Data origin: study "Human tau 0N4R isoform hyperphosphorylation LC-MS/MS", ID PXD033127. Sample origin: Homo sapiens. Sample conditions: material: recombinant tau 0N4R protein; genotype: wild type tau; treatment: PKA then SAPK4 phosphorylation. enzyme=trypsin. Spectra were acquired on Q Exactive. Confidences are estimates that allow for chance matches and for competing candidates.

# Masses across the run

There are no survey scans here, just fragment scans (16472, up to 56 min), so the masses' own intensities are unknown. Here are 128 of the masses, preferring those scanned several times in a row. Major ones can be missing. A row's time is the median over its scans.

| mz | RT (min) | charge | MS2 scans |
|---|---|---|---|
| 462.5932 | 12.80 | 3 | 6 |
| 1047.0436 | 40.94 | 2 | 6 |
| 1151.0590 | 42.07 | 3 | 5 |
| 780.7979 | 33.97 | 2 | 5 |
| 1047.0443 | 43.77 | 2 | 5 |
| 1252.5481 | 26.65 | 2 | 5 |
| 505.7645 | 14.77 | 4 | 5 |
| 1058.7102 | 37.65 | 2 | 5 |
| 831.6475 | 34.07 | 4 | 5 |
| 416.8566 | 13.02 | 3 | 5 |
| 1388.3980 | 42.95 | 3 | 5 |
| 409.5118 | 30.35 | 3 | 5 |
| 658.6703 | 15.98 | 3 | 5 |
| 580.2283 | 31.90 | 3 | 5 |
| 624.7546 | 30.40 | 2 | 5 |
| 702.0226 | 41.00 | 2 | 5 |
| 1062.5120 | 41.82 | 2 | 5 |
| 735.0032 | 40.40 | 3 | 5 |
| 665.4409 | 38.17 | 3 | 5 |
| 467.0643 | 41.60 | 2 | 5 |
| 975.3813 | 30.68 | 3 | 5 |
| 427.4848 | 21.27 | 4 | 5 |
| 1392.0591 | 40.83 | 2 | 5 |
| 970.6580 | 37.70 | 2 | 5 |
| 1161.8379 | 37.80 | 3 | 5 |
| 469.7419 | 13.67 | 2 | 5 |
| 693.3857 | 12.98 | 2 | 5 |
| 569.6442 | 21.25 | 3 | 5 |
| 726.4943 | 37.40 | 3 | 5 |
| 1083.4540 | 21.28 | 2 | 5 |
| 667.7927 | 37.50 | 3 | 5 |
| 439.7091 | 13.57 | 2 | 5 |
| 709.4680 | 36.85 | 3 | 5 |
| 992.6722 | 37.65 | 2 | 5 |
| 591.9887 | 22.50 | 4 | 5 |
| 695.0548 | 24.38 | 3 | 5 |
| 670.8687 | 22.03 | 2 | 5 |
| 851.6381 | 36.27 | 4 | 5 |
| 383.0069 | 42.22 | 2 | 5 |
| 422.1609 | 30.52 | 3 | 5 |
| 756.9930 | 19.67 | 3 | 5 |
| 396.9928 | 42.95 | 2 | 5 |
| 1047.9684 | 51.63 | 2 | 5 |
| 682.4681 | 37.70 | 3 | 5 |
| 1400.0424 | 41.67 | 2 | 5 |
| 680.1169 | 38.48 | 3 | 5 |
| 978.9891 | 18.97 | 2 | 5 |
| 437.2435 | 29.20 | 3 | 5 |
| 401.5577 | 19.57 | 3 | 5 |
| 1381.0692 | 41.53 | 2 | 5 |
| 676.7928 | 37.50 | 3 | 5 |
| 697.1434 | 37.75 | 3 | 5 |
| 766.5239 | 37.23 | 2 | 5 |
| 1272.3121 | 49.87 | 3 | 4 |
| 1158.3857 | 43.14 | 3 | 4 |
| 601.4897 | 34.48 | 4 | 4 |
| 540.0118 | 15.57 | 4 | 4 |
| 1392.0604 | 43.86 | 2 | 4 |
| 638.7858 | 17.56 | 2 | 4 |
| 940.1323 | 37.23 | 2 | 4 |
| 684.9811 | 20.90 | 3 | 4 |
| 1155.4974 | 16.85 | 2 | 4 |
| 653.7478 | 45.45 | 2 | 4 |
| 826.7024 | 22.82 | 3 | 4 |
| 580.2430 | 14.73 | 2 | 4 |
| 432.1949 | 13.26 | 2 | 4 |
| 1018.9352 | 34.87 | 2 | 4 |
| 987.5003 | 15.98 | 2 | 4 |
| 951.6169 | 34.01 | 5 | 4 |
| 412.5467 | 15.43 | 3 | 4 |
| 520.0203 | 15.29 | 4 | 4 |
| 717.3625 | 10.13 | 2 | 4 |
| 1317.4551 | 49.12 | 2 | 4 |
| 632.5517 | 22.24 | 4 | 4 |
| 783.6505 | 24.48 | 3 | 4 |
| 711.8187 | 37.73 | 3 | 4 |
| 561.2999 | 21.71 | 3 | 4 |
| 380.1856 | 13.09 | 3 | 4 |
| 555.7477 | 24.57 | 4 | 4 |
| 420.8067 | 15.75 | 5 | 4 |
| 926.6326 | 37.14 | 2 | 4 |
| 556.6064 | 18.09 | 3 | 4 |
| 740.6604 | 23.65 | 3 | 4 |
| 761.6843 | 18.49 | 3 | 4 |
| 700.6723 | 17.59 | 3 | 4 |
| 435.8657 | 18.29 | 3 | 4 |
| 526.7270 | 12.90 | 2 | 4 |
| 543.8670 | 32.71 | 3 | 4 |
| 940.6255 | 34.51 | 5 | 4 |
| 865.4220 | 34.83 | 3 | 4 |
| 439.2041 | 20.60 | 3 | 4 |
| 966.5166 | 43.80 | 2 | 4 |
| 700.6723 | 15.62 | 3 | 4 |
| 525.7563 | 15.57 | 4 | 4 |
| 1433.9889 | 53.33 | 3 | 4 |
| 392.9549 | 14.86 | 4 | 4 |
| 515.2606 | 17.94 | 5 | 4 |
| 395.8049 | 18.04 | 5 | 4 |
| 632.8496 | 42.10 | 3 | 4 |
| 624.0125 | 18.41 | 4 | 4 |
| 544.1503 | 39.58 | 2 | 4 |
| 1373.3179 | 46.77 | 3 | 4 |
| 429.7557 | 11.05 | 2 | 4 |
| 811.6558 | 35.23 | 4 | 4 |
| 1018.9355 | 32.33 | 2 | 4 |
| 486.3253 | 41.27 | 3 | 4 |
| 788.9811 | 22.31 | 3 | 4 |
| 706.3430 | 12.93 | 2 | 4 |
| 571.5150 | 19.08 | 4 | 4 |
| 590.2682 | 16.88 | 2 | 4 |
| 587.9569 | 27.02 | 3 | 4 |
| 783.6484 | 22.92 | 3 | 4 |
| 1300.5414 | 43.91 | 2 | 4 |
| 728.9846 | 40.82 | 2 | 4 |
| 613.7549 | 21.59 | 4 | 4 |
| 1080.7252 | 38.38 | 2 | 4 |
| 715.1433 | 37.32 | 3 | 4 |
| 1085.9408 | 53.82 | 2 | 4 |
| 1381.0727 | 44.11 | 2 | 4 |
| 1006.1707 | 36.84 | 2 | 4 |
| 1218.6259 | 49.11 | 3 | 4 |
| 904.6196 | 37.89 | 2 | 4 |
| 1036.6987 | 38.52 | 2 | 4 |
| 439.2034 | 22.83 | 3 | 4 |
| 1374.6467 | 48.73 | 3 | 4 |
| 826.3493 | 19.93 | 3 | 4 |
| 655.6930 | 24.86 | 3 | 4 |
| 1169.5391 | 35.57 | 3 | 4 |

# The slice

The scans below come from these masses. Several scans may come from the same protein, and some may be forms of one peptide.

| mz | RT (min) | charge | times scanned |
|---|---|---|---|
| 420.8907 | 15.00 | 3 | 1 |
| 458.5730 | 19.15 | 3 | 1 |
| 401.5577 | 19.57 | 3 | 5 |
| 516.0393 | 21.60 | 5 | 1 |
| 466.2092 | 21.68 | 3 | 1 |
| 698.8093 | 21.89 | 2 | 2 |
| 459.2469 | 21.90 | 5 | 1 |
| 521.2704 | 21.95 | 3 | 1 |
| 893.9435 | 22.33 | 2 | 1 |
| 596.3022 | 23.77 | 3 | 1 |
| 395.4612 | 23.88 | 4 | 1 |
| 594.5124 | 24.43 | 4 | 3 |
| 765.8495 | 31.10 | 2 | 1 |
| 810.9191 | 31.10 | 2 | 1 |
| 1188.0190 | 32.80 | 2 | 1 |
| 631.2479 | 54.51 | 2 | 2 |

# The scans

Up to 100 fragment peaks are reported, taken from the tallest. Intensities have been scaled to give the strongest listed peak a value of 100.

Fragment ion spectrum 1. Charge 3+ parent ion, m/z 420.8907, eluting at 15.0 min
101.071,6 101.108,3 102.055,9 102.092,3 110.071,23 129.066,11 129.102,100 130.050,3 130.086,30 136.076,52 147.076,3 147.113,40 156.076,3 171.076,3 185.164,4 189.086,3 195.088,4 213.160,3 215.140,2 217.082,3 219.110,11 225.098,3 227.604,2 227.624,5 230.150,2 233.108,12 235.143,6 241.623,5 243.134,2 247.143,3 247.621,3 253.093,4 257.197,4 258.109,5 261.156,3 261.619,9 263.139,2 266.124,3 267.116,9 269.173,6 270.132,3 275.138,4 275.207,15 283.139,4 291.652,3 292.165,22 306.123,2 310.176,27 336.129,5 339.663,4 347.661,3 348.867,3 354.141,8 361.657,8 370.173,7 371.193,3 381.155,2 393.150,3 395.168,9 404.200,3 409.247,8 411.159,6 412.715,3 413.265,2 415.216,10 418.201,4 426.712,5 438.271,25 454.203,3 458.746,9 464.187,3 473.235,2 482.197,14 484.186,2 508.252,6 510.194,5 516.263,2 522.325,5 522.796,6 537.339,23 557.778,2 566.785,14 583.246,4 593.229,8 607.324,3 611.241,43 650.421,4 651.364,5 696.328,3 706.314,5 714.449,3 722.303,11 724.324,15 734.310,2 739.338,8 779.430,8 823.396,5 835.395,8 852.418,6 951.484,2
Likeliest peptide: unidentified

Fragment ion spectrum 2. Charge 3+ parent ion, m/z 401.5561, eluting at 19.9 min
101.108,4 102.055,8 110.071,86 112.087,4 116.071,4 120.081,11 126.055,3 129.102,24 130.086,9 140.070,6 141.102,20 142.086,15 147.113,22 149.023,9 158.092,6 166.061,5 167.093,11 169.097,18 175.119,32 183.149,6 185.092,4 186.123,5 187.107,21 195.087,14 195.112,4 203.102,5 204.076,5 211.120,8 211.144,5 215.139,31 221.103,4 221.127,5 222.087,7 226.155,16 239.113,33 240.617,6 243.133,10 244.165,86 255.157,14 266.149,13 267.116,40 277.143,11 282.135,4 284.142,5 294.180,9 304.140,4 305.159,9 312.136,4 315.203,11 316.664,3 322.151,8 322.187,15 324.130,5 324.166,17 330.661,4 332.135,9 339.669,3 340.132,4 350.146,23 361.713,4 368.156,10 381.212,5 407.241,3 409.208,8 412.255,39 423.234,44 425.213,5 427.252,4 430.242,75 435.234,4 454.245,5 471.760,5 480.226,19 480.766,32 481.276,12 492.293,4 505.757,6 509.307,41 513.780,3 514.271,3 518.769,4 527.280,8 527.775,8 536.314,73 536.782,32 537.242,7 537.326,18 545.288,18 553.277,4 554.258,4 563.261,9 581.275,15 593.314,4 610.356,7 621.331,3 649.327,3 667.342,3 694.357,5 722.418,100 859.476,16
Likeliest peptide: IETHK(+58.01)LTFR, probability 0.75
Interpreted peaks: 102.06 (immonium E) | 110.07 (immonium H) | 112.09 (immonium R-NH3) | 120.08 (immonium F) | 158.09 (y1-NH3) | 175.12 (y1) | 211.12 (TH-CO internal) | 215.14 (a2) | 221.10 (TH-H2O internal) | 239.11 (TH internal) | 243.13 (b2) | 305.16 (y2-NH3) | 322.19 (y2) | 324.17 (HK(+58.01) internal) | 350.15 (ETH-H2O internal) | 361.71 (y5++) | 368.16 (ETH internal) | 423.23 (y3) | 425.21 (THK(+58.01) internal) | 430.24 (y6++) | 471.76 (y7-H2O++) | 480.77 (y7++) | 536.31 (y4) | 545.29 (y8++) | 554.26 (ETHK(+58.01) internal) | 649.33 (b5-H2O) | 667.34 (b5) | 722.42 (y5) | 859.48 (y6)

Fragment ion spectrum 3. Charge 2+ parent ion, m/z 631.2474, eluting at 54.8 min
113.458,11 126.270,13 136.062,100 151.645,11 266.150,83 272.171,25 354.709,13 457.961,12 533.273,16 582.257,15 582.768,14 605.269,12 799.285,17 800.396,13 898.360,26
Likeliest peptide: S(+79.97)PVVSGDTS(+79.97)PR, probability 0.65 / S(+79.97)PVVSGDT(+79.97)SPR, probability 0.05 / S(+79.97)PVVS(+79.97)GDTSPR, probability 0.05
Interpreted peaks (best match): 266.15 (b3-H3PO4) | 272.17 (y2) | 582.26 (prec-H3PO4++) | 799.29 (y7) | 800.40 (y8-H3PO4) | 898.36 (y8)

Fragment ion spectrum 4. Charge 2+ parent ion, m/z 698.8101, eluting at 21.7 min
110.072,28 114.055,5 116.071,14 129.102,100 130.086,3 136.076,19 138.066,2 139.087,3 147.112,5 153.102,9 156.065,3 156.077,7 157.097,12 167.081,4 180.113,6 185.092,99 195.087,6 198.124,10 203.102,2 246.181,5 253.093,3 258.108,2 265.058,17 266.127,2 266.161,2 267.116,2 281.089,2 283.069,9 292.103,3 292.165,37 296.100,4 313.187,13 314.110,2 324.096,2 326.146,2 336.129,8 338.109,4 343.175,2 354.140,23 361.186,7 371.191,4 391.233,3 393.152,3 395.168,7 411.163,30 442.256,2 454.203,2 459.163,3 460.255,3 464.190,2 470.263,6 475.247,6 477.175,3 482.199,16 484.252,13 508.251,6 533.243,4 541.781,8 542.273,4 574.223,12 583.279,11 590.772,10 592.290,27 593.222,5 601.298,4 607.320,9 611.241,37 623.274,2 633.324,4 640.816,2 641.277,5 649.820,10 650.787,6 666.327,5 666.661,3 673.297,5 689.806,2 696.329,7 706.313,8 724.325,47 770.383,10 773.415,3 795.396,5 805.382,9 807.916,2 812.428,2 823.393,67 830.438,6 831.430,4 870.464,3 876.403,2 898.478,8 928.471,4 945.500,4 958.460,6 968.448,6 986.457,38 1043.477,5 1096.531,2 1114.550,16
Likeliest peptide: TDHGAEIVYKS(+79.97)P, probability 0.99
Interpreted peaks: 110.07 (immonium H) | 116.07 (y1) | 136.08 (immonium Y) | 185.09 (y2-H3PO4) | 195.09 (HG internal) | 253.09 (DH internal) | 258.11 (GAE internal) | 265.06 (y2-H2O) | 283.07 (y2) | 292.17 (YK internal) | 296.10 (KS(+79.97) internal) | 313.19 (y3-H3PO4) | 326.15 (a3) | 336.13 (b3-H2O) | 354.14 (b3) | 371.19 (GAEI internal) | 391.23 (VYK internal) | 393.15 (b4-H2O) | 395.17 (HGAE internal) | 411.16 (b4) | 454.20 (a5) | 459.16 (YKS(+79.97) internal) | 464.19 (b5-H2O) | 482.20 (b5) | 541.78 (y10-H3PO4++) | 574.22 (y4) | 590.77 (y10++) | 592.29 (b11-H3PO4++) | 611.24 (b6) | 641.28 (b11++) | 649.82 (prec-H3PO4++) | 673.30 (y5) | 689.81 (prec-H2O++) | 696.33 (a7) | 706.31 (b7-H2O) | 724.33 (b7) | 795.40 (a8) | 805.38 (b8-H2O) | 823.39 (b8) | 945.50 (y9-H3PO4) | 958.46 (a9) | 968.45 (b9-H2O) | 986.46 (b9) | 1043.48 (y9) | 1096.53 (b10-H2O) | 1114.55 (b10)

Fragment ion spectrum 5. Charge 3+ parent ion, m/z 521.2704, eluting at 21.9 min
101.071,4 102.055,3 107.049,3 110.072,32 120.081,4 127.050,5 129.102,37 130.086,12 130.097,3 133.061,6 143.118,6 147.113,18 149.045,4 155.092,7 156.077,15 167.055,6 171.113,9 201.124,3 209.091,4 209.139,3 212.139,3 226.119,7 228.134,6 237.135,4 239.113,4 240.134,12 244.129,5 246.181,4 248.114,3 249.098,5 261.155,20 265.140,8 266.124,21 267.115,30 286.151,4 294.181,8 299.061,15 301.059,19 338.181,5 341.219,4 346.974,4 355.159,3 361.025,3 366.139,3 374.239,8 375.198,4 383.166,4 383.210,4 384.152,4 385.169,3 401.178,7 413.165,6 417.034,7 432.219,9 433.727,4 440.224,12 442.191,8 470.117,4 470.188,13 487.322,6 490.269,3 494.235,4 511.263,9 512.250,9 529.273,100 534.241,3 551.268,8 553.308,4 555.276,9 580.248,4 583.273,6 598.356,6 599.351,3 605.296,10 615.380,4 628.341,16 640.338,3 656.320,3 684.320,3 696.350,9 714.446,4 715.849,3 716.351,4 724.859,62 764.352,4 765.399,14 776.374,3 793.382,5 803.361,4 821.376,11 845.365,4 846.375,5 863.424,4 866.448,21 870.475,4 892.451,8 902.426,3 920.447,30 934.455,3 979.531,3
Likeliest peptide: IGSLDN(-17.03)ITHVPGGGNK, probability 0.70
Interpreted peaks: 110.07 (immonium H) | 129.10 (y1-H2O) | 130.09 (y1-NH3) | 143.12 (a2) | 147.11 (y1) | 171.11 (b2) | 201.12 (SL internal) | 209.14 (HV-CO internal) | 237.14 (HV internal) | 239.11 (TH internal) | 240.13 (b3-H2O) | 244.13 (y2-NH3) | 261.16 (y2) | 265.14 (y6++) | 338.18 (THV internal) | 375.20 (y4) | 383.17 (PGGGN internal) | 413.17 (SLDN(-17.03) internal) | 432.22 (y5) | 433.73 (y9++) | 490.27 (y10++) | 512.25 (y6-NH3) | 529.27 (y6) | 555.28 (a6) | 583.27 (b6) | 628.34 (y7) | 696.35 (b7) | 715.85 (y15-H2O++) | 716.35 (y15-NH3++) | 724.86 (y15++) | 765.40 (y8) | 866.45 (y9) | 934.46 (b9) | 979.53 (y10)

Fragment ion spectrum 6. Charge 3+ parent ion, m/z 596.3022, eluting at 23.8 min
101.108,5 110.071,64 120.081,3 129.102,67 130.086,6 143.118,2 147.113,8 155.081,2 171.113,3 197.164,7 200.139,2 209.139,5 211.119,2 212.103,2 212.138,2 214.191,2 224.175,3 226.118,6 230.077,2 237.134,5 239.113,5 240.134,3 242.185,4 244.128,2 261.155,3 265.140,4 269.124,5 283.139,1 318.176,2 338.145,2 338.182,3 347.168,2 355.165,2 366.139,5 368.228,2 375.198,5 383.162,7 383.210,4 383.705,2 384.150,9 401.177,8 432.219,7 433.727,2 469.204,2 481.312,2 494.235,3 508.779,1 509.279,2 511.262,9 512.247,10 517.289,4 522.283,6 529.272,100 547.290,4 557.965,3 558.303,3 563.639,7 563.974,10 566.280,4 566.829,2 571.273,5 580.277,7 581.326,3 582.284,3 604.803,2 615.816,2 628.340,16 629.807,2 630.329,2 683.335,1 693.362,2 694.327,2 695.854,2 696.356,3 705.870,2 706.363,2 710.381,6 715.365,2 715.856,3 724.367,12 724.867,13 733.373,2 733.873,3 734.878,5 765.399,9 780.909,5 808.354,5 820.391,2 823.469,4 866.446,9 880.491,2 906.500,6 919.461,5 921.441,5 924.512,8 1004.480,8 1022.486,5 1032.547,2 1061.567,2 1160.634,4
Likeliest peptide: KIGS(+79.97)LDNITHVPGGGNK, probability 0.90
Interpreted peaks: 101.11 (a1) | 110.07 (immonium H) | 129.10 (y1-H2O) | 130.09 (y1-NH3) | 143.12 (IG-CO internal) | 147.11 (y1) | 155.08 (PG internal) | 171.11 (IG internal) | 209.14 (HV-CO internal) | 211.12 (TH-CO internal) | 212.10 (PGG internal) | 214.19 (a2) | 224.18 (b2-H2O) | 230.08 (DN internal) | 237.13 (HV internal) | 239.11 (TH internal) | 242.19 (b2) | 244.13 (y2-NH3) | 261.16 (y2) | 265.14 (y6++) | 269.12 (PGGG internal) | 318.18 (y3) | 338.18 (THV internal) | 368.23 (b4-H3PO4) | 375.20 (y4) | 432.22 (y5) | 433.73 (y9++) | 481.31 (b5-H3PO4) | 512.25 (y6-NH3) | 529.27 (y6) | 547.29 (y11++) | 563.64 (prec-H3PO4+++) | 563.97 (prec-H3PO4+++ isotope) | 571.27 (b10-H2O++) | 580.28 (b10++) | 604.80 (y12++) | 628.34 (y7) | 629.81 (b11++) | 695.85 (y14-H3PO4++) | 696.36 (y14-H3PO4++ isotope) | 710.38 (b7-H3PO4) | 724.37 (y15-H3PO4++) | 724.87 (y15-H3PO4++ isotope) | 765.40 (y8) | 780.91 (y16-H3PO4++) | 808.35 (b7) | 823.47 (b8-H3PO4) | 866.45 (y9) | 921.44 (b8) | 924.51 (b9-H3PO4) | 1004.48 (b9-H2O) | 1022.49 (b9) | 1061.57 (b10-H3PO4) | 1160.63 (b11-H3PO4)

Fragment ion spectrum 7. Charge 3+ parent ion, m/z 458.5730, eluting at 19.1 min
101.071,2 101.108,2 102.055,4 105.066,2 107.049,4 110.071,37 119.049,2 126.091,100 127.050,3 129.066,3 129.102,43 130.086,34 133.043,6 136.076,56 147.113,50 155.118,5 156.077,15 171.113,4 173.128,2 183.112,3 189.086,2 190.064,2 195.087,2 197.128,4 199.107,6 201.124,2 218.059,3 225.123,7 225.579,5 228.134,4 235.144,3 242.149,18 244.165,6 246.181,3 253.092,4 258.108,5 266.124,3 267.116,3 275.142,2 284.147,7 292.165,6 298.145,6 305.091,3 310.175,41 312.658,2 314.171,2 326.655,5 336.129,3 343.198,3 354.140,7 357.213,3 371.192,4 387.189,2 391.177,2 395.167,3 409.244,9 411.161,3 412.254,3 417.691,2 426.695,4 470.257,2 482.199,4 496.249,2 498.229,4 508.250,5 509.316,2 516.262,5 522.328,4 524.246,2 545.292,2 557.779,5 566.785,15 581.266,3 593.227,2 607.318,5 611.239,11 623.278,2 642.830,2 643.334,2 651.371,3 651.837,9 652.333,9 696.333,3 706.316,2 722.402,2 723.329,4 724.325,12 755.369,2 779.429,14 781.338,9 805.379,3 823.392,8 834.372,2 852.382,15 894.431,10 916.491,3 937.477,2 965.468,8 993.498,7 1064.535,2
Likeliest peptide: AK(+42.01)TDHGAEIVYK, probability 0.80 / (+42.01)-AKTDHGAEIVYK, probability 0.10
Interpreted peaks (best match): 101.07 (GA-CO internal) | 101.11 (immonium K) | 102.06 (immonium E) | 110.07 (immonium H) | 126.09 (immonium K(ac)-NH3) | 129.07 (GA internal) | 129.10 (y1-H2O) | 130.09 (y1-NH3) | 136.08 (immonium Y) | 147.11 (y1) | 195.09 (HG internal) | 225.12 (b2-NH3) | 242.15 (b2) | 253.09 (DH internal) | 258.11 (GAE internal) | 266.12 (HGA internal) | 292.17 (y2-H2O) | 298.15 (b5++) | 310.18 (y2) | 314.17 (AEI internal) | 326.66 (b6++) | 336.13 (TDH-H2O internal) | 343.20 (b3) | 354.14 (TDH internal) | 371.19 (GAEI internal) | 387.19 (K(+42.01)TD internal) | 395.17 (HGAE internal) | 409.24 (y3) | 411.16 (TDHG internal) | 417.69 (b8-H2O++) | 426.70 (b8++) | 516.26 (y9++) | 522.33 (y4) | 524.25 (K(+42.01)TDH internal) | 557.78 (y10-H2O++) | 566.79 (y10++) | 642.83 (y11-H2O++) | 643.33 (y11-H2O++ isotope) | 651.37 (y5) | 651.84 (y11++) | 652.33 (y11++ isotope) | 706.32 (b7-NH3) | 722.40 (y6) | 779.43 (y7) | 834.37 (b8-H2O) | 852.38 (b8) | 916.49 (y8) | 937.48 (a9) | 965.47 (b9) | 1064.54 (b10)

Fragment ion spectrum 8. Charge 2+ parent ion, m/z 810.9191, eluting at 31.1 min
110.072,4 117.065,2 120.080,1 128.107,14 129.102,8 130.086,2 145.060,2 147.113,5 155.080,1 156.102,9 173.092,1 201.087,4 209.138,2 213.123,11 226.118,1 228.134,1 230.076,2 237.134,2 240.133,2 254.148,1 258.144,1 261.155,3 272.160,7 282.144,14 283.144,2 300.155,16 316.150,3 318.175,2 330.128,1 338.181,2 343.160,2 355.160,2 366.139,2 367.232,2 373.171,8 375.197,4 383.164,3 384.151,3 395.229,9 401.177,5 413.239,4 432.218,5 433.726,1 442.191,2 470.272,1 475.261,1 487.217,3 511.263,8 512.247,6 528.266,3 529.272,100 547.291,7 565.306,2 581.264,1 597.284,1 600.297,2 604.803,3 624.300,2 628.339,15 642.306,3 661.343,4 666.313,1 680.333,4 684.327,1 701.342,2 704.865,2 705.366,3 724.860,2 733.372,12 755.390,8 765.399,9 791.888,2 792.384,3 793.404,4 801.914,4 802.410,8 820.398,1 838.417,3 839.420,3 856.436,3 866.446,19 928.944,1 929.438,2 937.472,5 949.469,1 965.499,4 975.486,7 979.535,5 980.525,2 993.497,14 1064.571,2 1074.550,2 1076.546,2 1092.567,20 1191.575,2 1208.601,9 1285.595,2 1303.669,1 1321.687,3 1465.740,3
Against scan 6, this peptide measures about 166.06 Da lighter. The peaks in common include scan 6's y5, y6, y7, y8, y9, y9++, y11++ and y12++. Shifted by that mass: scan 6's b7 to 642.31 (b6 here), b8 to 755.39 (b7 here), b9 to 856.44 (b8 here).
Likeliest peptide: (+42.01)-IGSLDNITHVPGGGNK, probability 0.85
Interpreted peaks: 110.07 (immonium H) | 117.07 (GS-CO internal) | 128.11 (a1) | 129.10 (y1-H2O) | 130.09 (y1-NH3) | 145.06 (GS internal) | 147.11 (y1) | 155.08 (PG internal) | 156.10 (b1) | 209.14 (HV-CO internal) | 213.12 (b2) | 228.13 (NI internal) | 230.08 (DN internal) | 237.13 (HV internal) | 240.13 (GSL-H2O internal) | 254.15 (VPG internal) | 258.14 (GSL internal) | 261.16 (y2) | 272.16 (a3) | 282.14 (b3-H2O) | 300.16 (b3) | 316.15 (SLD internal) | 318.18 (y3) | 338.18 (THV internal) | 343.16 (LDN internal) | 373.17 (GSLD internal) | 375.20 (y4) | 383.16 (PGGGN internal) | 395.23 (b4-H2O) | 413.24 (b4) | 432.22 (y5) | 433.73 (y9++) | 512.25 (y6-NH3) | 528.27 (b5) | 529.27 (y6) | 547.29 (y11++) | 604.80 (y12++) | 624.30 (b6-H2O) | 628.34 (y7) | 642.31 (b6) | 661.34 (y13++) | 704.87 (y14++) | 705.37 (y14++ isotope) | 724.86 (y15-NH3++) | 733.37 (y15++) | 755.39 (b7) | 765.40 (y8) | 801.91 (prec-H2O++) | 802.41 (prec-NH3++) | 839.42 (b8-NH3) | 856.44 (b8) | 866.45 (y9) | 965.50 (a9) | 975.49 (b9-H2O) | 979.54 (y10) | 993.50 (b9) | 1064.57 (a10) | 1074.55 (b10-H2O) | 1076.55 (y11-NH3) | 1092.57 (b10) | 1191.58 (y12-NH3) | 1208.60 (y12) | 1303.67 (b13) | 1321.69 (y13) | 1465.74 (y15)

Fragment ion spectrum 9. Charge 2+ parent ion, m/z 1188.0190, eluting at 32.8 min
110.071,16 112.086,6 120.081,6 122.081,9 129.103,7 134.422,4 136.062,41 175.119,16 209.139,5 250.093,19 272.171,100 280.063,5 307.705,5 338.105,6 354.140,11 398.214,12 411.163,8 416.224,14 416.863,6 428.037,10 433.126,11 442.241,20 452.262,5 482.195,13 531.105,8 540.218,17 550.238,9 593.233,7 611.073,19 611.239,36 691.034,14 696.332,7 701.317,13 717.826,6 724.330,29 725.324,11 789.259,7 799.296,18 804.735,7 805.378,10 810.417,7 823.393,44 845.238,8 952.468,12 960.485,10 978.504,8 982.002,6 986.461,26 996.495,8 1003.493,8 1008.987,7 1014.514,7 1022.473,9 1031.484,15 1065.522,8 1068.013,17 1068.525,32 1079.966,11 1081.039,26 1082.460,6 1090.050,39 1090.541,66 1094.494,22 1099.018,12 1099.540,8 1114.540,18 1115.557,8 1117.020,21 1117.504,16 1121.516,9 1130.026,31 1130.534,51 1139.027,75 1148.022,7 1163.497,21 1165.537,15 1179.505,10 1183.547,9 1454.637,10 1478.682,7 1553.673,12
Relative to scan 4, this peptide measures about 978.42 Da heavier. Shared peaks include scan 4's b3, b4, b5, b6, b7, b8, b9 and b10. Shifted by that mass, divided by the ion's charge: scan 4's y1 to 1094.49 (y10 here), y10++ to 1079.97 (y19++ here).
Likeliest peptide: TDHGAEIVYKS(+79.97)PVVSGDTS(+79.97)PR, probability 0.90 / TDHGAEIVYKS(+79.97)PVVSGDT(+79.97)SPR, probability 0.05
Interpreted peaks (best match): 110.07 (immonium H) | 112.09 (immonium R-NH3) | 175.12 (y1) | 272.17 (y2) | 354.14 (b3) | 411.16 (b4) | 442.24 (y4-H3PO4) | 482.20 (b5) | 540.22 (y4) | 593.23 (b6-H2O) | 611.24 (b6) | 696.33 (a7) | 701.32 (y7-H3PO4) | 724.33 (b7) | 799.30 (y7) | 805.38 (b8-H2O) | 823.39 (b8) | 986.46 (b9) | 996.50 (y10-H3PO4) | 1079.97 (y19++) | 1094.49 (y10) | 1114.54 (b10) | 1139.03 (prec-H3PO4++) | 1163.50 (y11-H3PO4) | 1179.51 (prec-NH3++)

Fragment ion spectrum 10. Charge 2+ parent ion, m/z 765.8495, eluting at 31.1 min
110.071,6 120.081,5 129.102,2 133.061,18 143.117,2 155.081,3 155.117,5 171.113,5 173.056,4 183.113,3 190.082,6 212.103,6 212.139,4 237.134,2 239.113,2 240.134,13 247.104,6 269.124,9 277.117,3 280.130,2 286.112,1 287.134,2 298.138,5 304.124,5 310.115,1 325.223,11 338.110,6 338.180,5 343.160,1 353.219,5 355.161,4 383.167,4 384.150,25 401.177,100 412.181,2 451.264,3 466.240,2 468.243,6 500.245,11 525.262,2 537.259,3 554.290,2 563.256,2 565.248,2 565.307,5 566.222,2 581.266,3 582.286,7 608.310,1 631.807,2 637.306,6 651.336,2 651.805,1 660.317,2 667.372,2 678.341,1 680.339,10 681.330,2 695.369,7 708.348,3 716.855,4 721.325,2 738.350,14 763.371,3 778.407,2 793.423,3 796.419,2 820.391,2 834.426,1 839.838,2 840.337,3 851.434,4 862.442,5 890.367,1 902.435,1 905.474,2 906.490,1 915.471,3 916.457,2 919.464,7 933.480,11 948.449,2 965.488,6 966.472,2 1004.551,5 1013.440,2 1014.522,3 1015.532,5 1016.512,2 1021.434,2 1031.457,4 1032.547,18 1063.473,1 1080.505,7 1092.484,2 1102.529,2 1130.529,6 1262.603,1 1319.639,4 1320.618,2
Likeliest peptide: IGS(+79.97)LDNITHVPGGGN, probability 0.99
Interpreted peaks: 110.07 (immonium H) | 133.06 (y1) | 143.12 (a2) | 155.08 (PG internal) | 171.11 (b2) | 173.06 (y2-NH3) | 190.08 (y2) | 212.10 (PGG internal) | 237.13 (HV internal) | 239.11 (TH internal) | 240.13 (b3-H3PO4) | 247.10 (y3) | 269.12 (PGGG internal) | 286.11 (y4-H2O) | 304.12 (y4) | 310.12 (a3) | 338.11 (b3) | 338.18 (THV internal) | 343.16 (LDN internal) | 353.22 (b4-H3PO4) | 384.15 (y5-NH3) | 401.18 (y5) | 451.26 (ITHV internal) | 466.24 (NITH internal) | 468.24 (b5-H3PO4) | 500.25 (y6) | 565.31 (b11-H3PO4++) | 566.22 (b5) | 582.29 (b6-H3PO4) | 631.81 (y13-H3PO4++) | 637.31 (y7) | 660.32 (y14-H3PO4++) | 695.37 (b7-H3PO4) | 716.86 (prec-H3PO4++) | 721.33 (y8-NH3) | 738.35 (y8) | 796.42 (b8-H3PO4) | 851.43 (y9) | 933.48 (b9-H3PO4) | 948.45 (y10-NH3) | 965.49 (y10) | 1013.44 (b9-H2O) | 1031.46 (b9) | 1032.55 (b10-H3PO4) | 1063.47 (y11-NH3) | 1080.51 (y11) | 1102.53 (a10) | 1130.53 (b10) | 1262.60 (y13-H3PO4) | 1319.64 (y14-H3PO4)

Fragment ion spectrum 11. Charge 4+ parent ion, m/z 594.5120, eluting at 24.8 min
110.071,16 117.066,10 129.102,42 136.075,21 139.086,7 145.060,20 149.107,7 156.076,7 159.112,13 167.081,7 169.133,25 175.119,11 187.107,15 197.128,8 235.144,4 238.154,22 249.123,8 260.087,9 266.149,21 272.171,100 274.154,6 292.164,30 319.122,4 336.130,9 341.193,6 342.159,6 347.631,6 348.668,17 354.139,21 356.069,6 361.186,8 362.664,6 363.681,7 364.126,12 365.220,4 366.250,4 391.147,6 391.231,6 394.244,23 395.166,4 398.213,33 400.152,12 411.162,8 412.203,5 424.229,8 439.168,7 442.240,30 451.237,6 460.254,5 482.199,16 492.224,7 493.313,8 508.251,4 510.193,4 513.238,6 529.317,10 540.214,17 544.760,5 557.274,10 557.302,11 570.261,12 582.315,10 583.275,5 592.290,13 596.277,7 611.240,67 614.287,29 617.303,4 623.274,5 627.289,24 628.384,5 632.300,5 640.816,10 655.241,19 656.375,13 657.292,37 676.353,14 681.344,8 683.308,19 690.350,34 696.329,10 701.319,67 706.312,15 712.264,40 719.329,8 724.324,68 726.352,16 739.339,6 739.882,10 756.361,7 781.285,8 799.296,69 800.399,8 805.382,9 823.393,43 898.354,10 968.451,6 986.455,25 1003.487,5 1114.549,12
The same neutral mass as scan 9, in a different charge state, but 8 min earlier. The peaks in common include scan 9's b7, b8, b9, b10, y1, y2, y4 and y7.
Likeliest peptide: TDHGAEIVYKS(+79.97)PVVSGDTS(+79.97)PR, probability 0.98
Interpreted peaks: 110.07 (immonium H) | 117.07 (SG-CO internal) | 136.08 (immonium Y) | 145.06 (SG internal) | 159.11 (VS-CO internal) | 169.13 (PV-CO internal) | 175.12 (y1) | 187.11 (VS internal) | 197.13 (PV internal) | 260.09 (SGD internal) | 272.17 (y2) | 292.16 (YK internal) | 319.12 (y5-H2O++) | 336.13 (b3-H2O) | 341.19 (y3-H3PO4) | 347.63 (y6-H2O++) | 354.14 (b3) | 362.66 (b7++) | 364.13 (S(+79.97)PV internal) | 391.15 (y7-H2O++) | 391.23 (VYK internal) | 395.17 (HGAE internal) | 400.15 (y7++) | 411.16 (b4) | 412.20 (b8++) | 439.17 (y3) | 442.24 (y4-H3PO4) | 482.20 (b5) | 492.22 (KS(+79.97)PV internal) | 540.21 (y4) | 592.29 (b11-H3PO4++) | 611.24 (b6) | 614.29 (y6-H3PO4) | 640.82 (b12-H3PO4++) | 655.24 (y5) | 690.35 (b13-H3PO4++) | 696.33 (a7) | 701.32 (y7-H3PO4) | 706.31 (b7-H2O) | 712.26 (y6) | 724.32 (b7) | 739.34 (b13++) | 739.88 (b14-H3PO4++) | 781.29 (y7-H2O) | 799.30 (y7) | 805.38 (b8-H2O) | 823.39 (b8) | 968.45 (b9-H2O) | 986.46 (b9) | 1114.55 (b10)

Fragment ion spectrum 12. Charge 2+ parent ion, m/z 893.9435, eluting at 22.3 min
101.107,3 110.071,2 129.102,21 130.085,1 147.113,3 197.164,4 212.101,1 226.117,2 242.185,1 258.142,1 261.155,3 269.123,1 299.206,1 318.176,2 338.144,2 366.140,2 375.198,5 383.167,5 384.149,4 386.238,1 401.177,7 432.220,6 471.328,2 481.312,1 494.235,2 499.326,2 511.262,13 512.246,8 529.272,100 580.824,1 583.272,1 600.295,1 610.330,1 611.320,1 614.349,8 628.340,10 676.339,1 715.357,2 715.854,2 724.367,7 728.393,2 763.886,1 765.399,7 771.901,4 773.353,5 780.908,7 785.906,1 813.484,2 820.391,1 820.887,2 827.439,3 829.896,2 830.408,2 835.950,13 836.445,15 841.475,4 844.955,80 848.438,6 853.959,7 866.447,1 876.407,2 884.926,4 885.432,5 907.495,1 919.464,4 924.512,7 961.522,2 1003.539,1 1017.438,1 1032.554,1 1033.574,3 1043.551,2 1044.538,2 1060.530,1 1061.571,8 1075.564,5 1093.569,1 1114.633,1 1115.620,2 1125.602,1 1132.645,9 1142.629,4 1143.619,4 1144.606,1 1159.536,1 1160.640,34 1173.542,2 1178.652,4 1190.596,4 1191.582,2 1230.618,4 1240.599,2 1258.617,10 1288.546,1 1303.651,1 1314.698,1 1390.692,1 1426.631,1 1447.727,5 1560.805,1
The same neutral mass as scan 6, in a different charge state. A modification may sit on another residue here, which would move the fragments between the two sites. Shared peaks include scan 6's y1, y2, y3, y4, y5, y6, y7 and y8.
Likeliest peptide: KIGSLDNIT(+79.97)HVPGGGNK, probability 0.99
Interpreted peaks: 101.11 (a1) | 110.07 (immonium H) | 129.10 (y1-H2O) | 130.09 (y1-NH3) | 147.11 (y1) | 212.10 (PGG internal) | 242.19 (b2) | 258.14 (IGS internal) | 261.16 (y2) | 269.12 (PGGG internal) | 299.21 (b3) | 318.18 (y3) | 375.20 (y4) | 383.17 (PGGGN internal) | 386.24 (b4) | 432.22 (y5) | 471.33 (a5) | 481.31 (b5-H2O) | 499.33 (b5) | 512.25 (y6-NH3) | 529.27 (y6) | 580.82 (b11-H3PO4++) | 614.35 (b6) | 628.34 (y7) | 724.37 (y15-H3PO4++) | 728.39 (b7) | 765.40 (y8) | 771.90 (b16-H3PO4++) | 773.35 (y15++) | 780.91 (y16-H3PO4++) | 813.48 (a8) | 820.89 (b16++) | 829.90 (y16++) | 841.48 (b8) | 844.96 (prec-H3PO4++) | 848.44 (y9-H3PO4) | 885.43 (prec-NH3++) | 924.51 (b9-H3PO4) | 961.52 (y10-H3PO4) | 1061.57 (b10-H3PO4) | 1075.56 (y11-H3PO4) | 1160.64 (b11-H3PO4) | 1173.54 (y11) | 1190.60 (y12-H3PO4) | 1230.62 (a11) | 1240.60 (b11-H2O) | 1258.62 (b11) | 1447.73 (y15-H3PO4) | 1560.81 (y16-H3PO4)

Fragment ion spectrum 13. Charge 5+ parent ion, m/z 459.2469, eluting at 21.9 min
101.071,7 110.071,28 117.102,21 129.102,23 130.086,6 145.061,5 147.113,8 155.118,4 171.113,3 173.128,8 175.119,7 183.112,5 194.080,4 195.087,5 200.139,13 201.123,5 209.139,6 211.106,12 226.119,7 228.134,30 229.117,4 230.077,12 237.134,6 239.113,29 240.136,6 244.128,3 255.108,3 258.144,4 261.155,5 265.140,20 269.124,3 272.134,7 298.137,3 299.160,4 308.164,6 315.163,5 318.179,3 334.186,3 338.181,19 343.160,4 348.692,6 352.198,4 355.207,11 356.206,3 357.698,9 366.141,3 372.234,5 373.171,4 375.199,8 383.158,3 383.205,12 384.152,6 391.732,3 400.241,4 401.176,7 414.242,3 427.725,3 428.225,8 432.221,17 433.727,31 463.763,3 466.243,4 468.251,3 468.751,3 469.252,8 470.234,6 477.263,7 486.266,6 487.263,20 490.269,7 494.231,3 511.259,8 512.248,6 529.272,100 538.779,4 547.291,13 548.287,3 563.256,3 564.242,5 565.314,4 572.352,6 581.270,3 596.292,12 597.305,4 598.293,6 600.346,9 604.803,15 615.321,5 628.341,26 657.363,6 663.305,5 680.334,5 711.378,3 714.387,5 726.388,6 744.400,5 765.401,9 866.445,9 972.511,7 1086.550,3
Relative to scan 6, this peptide measures about 505.31 Da heavier. Shared peaks include that scan's y6, y6++, y7, y8, y9, y9++, y11++ and y12++.
Likeliest peptide: DRVQSKIGSLDNITHVPGGGNK, probability 0.99
Interpreted peaks: 101.07 (immonium Q) | 110.07 (immonium H) | 129.10 (y1-H2O) | 130.09 (y1-NH3) | 145.06 (GS internal) | 147.11 (y1) | 171.11 (IG internal) | 173.13 (SL-CO internal) | 183.11 (SL-H2O internal) | 200.14 (VQ-CO internal) | 201.12 (SL internal) | 209.14 (HV-CO internal) | 228.13 (VQ internal) | 229.12 (LD internal) | 230.08 (DN internal) | 237.13 (HV internal) | 239.11 (TH internal) | 240.14 (IGS-H2O internal) | 244.13 (y2-NH3) | 255.11 (b2-NH3) | 258.14 (IGS internal) | 261.16 (y2) | 265.14 (y6++) | 269.12 (PGGG internal) | 272.13 (b2) | 318.18 (y3) | 334.19 (HVP internal) | 338.18 (THV internal) | 343.16 (LDN internal) | 348.69 (b6-H2O++) | 352.20 (ITH internal) | 357.70 (b6++) | 373.17 (GSLD internal) | 375.20 (y4) | 383.21 (y8++) | 414.24 (b7++) | 432.22 (y5) | 433.73 (y9++) | 466.24 (NITH internal) | 477.26 (b9-H2O++) | 486.27 (b9++) | 490.27 (y10++) | 512.25 (y6-NH3) | 529.27 (y6) | 538.78 (y11-NH3++) | 547.29 (y11++) | 596.29 (y12-NH3++) | 604.80 (y12++) | 628.34 (y7) | 714.39 (b6) | 765.40 (y8) | 866.45 (y9)

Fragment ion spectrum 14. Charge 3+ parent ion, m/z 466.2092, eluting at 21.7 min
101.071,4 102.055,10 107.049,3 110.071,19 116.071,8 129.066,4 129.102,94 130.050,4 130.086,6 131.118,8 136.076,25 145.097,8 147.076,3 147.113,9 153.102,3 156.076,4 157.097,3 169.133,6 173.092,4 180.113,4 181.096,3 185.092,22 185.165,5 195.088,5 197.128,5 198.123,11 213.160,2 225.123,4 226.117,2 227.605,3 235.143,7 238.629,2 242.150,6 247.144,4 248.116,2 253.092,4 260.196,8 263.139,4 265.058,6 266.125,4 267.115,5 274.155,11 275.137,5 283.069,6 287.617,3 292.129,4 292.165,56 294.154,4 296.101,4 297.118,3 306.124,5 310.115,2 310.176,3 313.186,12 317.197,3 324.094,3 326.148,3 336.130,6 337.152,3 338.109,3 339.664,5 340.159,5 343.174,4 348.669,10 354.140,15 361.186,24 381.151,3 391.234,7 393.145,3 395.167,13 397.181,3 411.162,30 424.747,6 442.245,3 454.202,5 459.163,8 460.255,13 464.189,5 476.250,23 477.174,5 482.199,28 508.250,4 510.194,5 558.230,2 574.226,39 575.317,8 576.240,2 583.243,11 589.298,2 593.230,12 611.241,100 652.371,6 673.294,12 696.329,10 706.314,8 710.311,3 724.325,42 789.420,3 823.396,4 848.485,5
The same neutral mass as scan 4, at another charge and at about the same time. Shared peaks include scan 4's b5, b6, b7, b8, y1, y2, y4 and y5.
Likeliest peptide: TDHGAEIVYKS(+79.97)P, probability 0.99
Interpreted peaks: 101.07 (GA-CO internal) | 102.06 (immonium E) | 110.07 (immonium H) | 116.07 (y1) | 129.07 (GA internal) | 136.08 (immonium Y) | 157.10 (y3-H3PO4++) | 185.09 (y2-H3PO4) | 185.17 (IV-CO internal) | 195.09 (HG internal) | 213.16 (IV internal) | 235.14 (VY-CO internal) | 238.63 (y4-H3PO4++) | 253.09 (DH internal) | 263.14 (VY internal) | 265.06 (y2-H2O) | 266.13 (HGA internal) | 283.07 (y2) | 287.62 (y4++) | 292.17 (YK internal) | 296.10 (KS(+79.97) internal) | 297.12 (b6-H2O++) | 306.12 (b6++) | 310.12 (DHG internal) | 313.19 (y3-H3PO4) | 326.15 (a3) | 336.13 (b3-H2O) | 337.15 (y5++) | 354.14 (b3) | 381.15 (DHGA internal) | 391.23 (VYK internal) | 395.17 (HGAE internal) | 411.16 (b4) | 454.20 (a5) | 459.16 (YKS(+79.97) internal) | 464.19 (b5-H2O) | 476.25 (y4-H3PO4) | 482.20 (b5) | 558.23 (VYKS(+79.97) internal) | 574.23 (y4) | 575.32 (y5-H3PO4) | 583.24 (a6) | 593.23 (b6-H2O) | 611.24 (b6) | 673.29 (y5) | 696.33 (a7) | 706.31 (b7-H2O) | 724.33 (b7) | 823.40 (b8)

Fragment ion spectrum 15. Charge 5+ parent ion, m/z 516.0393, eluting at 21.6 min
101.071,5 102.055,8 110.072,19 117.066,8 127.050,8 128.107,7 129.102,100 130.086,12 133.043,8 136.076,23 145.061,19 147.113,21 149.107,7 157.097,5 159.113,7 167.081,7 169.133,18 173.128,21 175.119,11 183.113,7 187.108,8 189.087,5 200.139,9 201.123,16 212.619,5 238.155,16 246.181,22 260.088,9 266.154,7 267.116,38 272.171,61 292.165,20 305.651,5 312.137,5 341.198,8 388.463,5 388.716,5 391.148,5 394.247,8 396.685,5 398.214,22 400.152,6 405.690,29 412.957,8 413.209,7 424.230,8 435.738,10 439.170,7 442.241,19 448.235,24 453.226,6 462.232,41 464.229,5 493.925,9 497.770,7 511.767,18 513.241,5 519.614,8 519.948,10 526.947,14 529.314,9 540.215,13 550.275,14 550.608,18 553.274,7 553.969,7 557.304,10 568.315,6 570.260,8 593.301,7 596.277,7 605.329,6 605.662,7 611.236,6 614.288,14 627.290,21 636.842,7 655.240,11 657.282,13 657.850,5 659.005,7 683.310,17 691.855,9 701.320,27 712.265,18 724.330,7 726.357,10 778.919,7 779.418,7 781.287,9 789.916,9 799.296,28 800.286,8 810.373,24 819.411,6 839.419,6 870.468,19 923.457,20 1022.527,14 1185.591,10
Likeliest peptide: AKTDHGAEIVYKS(+79.97)PVVSGDTS(+79.97)PR selected as M+2, probability 0.98
Interpreted peaks: 102.06 (immonium E) | 110.07 (immonium H) | 136.08 (immonium Y) | 175.12 (y1) | 183.11 (b2-NH3) | 200.14 (b2) | 260.09 (SGD internal) | 272.17 (y2) | 305.65 (b6++) | 391.15 (y7-H2O++) | 396.69 (b8-H2O++) | 400.15 (y7++) | 405.69 (b8++) | 439.17 (y3) | 442.24 (y4-H3PO4) | 453.23 (b9-H2O++) | 462.23 (b9++) | 511.77 (b10++) | 540.22 (y4) | 553.27 (b5) | 593.30 (b11++) | 614.29 (y6-H3PO4) | 655.24 (y5) | 691.86 (b13-H3PO4++) | 701.32 (y7-H3PO4) | 712.27 (y6) | 781.29 (y7-H2O) | 789.92 (b15-H3PO4++) | 799.30 (y7) | 810.37 (b8) | 923.46 (b9) | 1022.53 (b10) | 1185.59 (b11)

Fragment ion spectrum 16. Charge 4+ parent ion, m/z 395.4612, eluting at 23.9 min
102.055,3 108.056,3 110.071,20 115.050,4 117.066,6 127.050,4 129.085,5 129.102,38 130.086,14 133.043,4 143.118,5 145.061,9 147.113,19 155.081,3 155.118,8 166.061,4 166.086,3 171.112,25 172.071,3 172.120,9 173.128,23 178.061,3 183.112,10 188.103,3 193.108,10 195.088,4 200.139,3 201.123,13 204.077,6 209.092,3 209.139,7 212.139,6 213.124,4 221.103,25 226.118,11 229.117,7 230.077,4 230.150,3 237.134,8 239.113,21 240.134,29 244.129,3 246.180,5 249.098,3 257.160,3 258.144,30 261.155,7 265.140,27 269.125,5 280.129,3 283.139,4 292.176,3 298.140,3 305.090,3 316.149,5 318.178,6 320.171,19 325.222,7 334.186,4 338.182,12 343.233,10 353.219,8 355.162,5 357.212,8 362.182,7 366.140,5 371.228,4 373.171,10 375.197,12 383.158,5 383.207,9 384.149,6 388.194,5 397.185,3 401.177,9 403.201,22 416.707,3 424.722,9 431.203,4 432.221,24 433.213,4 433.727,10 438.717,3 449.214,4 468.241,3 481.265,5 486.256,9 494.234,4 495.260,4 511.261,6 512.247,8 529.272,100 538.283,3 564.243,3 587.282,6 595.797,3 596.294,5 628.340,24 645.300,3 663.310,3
Against scan 8, this peptide measures about 42.01 Da lighter. Recurring here: scan 8's y1, y2, y3, y4, y5, y6, y7 and y9++. Moved by the same mass: that scan's b2 to 171.11, b3 to 258.14, b4 to 371.23, b5 to 486.26.
Likeliest peptide: IGSLDNITHVPGGGNK, probability 0.99
Interpreted peaks: 110.07 (immonium H) | 115.05 (GG internal) | 117.07 (GS-CO internal) | 127.05 (GS-H2O internal) | 129.10 (y1-H2O) | 130.09 (y1-NH3) | 143.12 (a2) | 145.06 (GS internal) | 147.11 (y1) | 155.08 (PG internal) | 171.11 (b2) | 172.07 (GN internal) | 173.13 (SL-CO internal) | 183.11 (SL-H2O internal) | 188.10 (y4++) | 201.12 (SL internal) | 209.14 (HV-CO internal) | 221.10 (TH-H2O internal) | 229.12 (LD internal) | 230.08 (DN internal) | 230.15 (a3) | 237.13 (HV internal) | 239.11 (TH internal) | 240.13 (b3-H2O) | 244.13 (y2-NH3) | 258.14 (b3) | 261.16 (y2) | 265.14 (y6++) | 269.13 (PGGG internal) | 298.14 (SLD-H2O internal) | 316.15 (SLD internal) | 318.18 (y3) | 320.17 (THV-H2O internal) | 334.19 (HVP internal) | 338.18 (THV internal) | 343.23 (a4) | 353.22 (b4-H2O) | 371.23 (b4) | 373.17 (GSLD internal) | 375.20 (y4) | 383.21 (y8++) | 424.72 (y9-H2O++) | 432.22 (y5) | 433.73 (y9++) | 468.24 (b5-H2O) | 481.27 (y10-H2O++) | 486.26 (b5) | 512.25 (y6-NH3) | 529.27 (y6) | 538.28 (y11-H2O++) | 595.80 (y12-H2O++) | 596.29 (y12-NH3++) | 628.34 (y7)

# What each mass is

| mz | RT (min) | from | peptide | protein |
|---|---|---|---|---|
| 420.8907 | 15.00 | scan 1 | unknown | - |
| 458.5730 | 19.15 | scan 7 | AK(+42.01)TDHGAEIVYK (site uncertain) | MAPT |
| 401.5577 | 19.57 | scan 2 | IETHK(+58.01)LTFR (uncertain) | MAPT, if the peptide is right |
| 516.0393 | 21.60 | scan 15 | AKTDHGAEIVYKS(+79.97)PVVSGDTS(+79.97)PR selected as M+2 | MAPT |
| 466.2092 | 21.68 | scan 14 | TDHGAEIVYKS(+79.97)P | MAPT |
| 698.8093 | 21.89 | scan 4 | TDHGAEIVYKS(+79.97)P | MAPT |
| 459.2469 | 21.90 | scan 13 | DRVQSKIGSLDNITHVPGGGNK | MAPT |
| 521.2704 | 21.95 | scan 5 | IGSLDN(-17.03)ITHVPGGGNK (uncertain) | MAPT, if the peptide is right |
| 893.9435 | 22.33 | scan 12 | KIGSLDNIT(+79.97)HVPGGGNK | MAPT |
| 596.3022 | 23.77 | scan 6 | KIGS(+79.97)LDNITHVPGGGNK | MAPT |
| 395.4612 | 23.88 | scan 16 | IGSLDNITHVPGGGNK | MAPT |
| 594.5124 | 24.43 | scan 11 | TDHGAEIVYKS(+79.97)PVVSGDTS(+79.97)PR | MAPT |
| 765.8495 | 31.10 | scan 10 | IGS(+79.97)LDNITHVPGGGN | MAPT |
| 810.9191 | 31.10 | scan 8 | (+42.01)-IGSLDNITHVPGGGNK | MAPT |
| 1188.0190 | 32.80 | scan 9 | TDHGAEIVYKS(+79.97)PVVSGDTS(+79.97)PR (site uncertain) | MAPT |
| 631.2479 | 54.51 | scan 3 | S(+79.97)PVVSGDTS(+79.97)PR (uncertain) | MAPT, if the peptide is right |

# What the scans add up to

- Scans 4, 6, 7, 8, 9, 10, 11, 12, 13, 14, 15 and 16: 8 peptides of Microtubule-associated protein tau (MAPT, P10636). These scans cover residues 665-686 and 701-723 of its 758 residues. Scans 2, 3 and 5 may belong here too.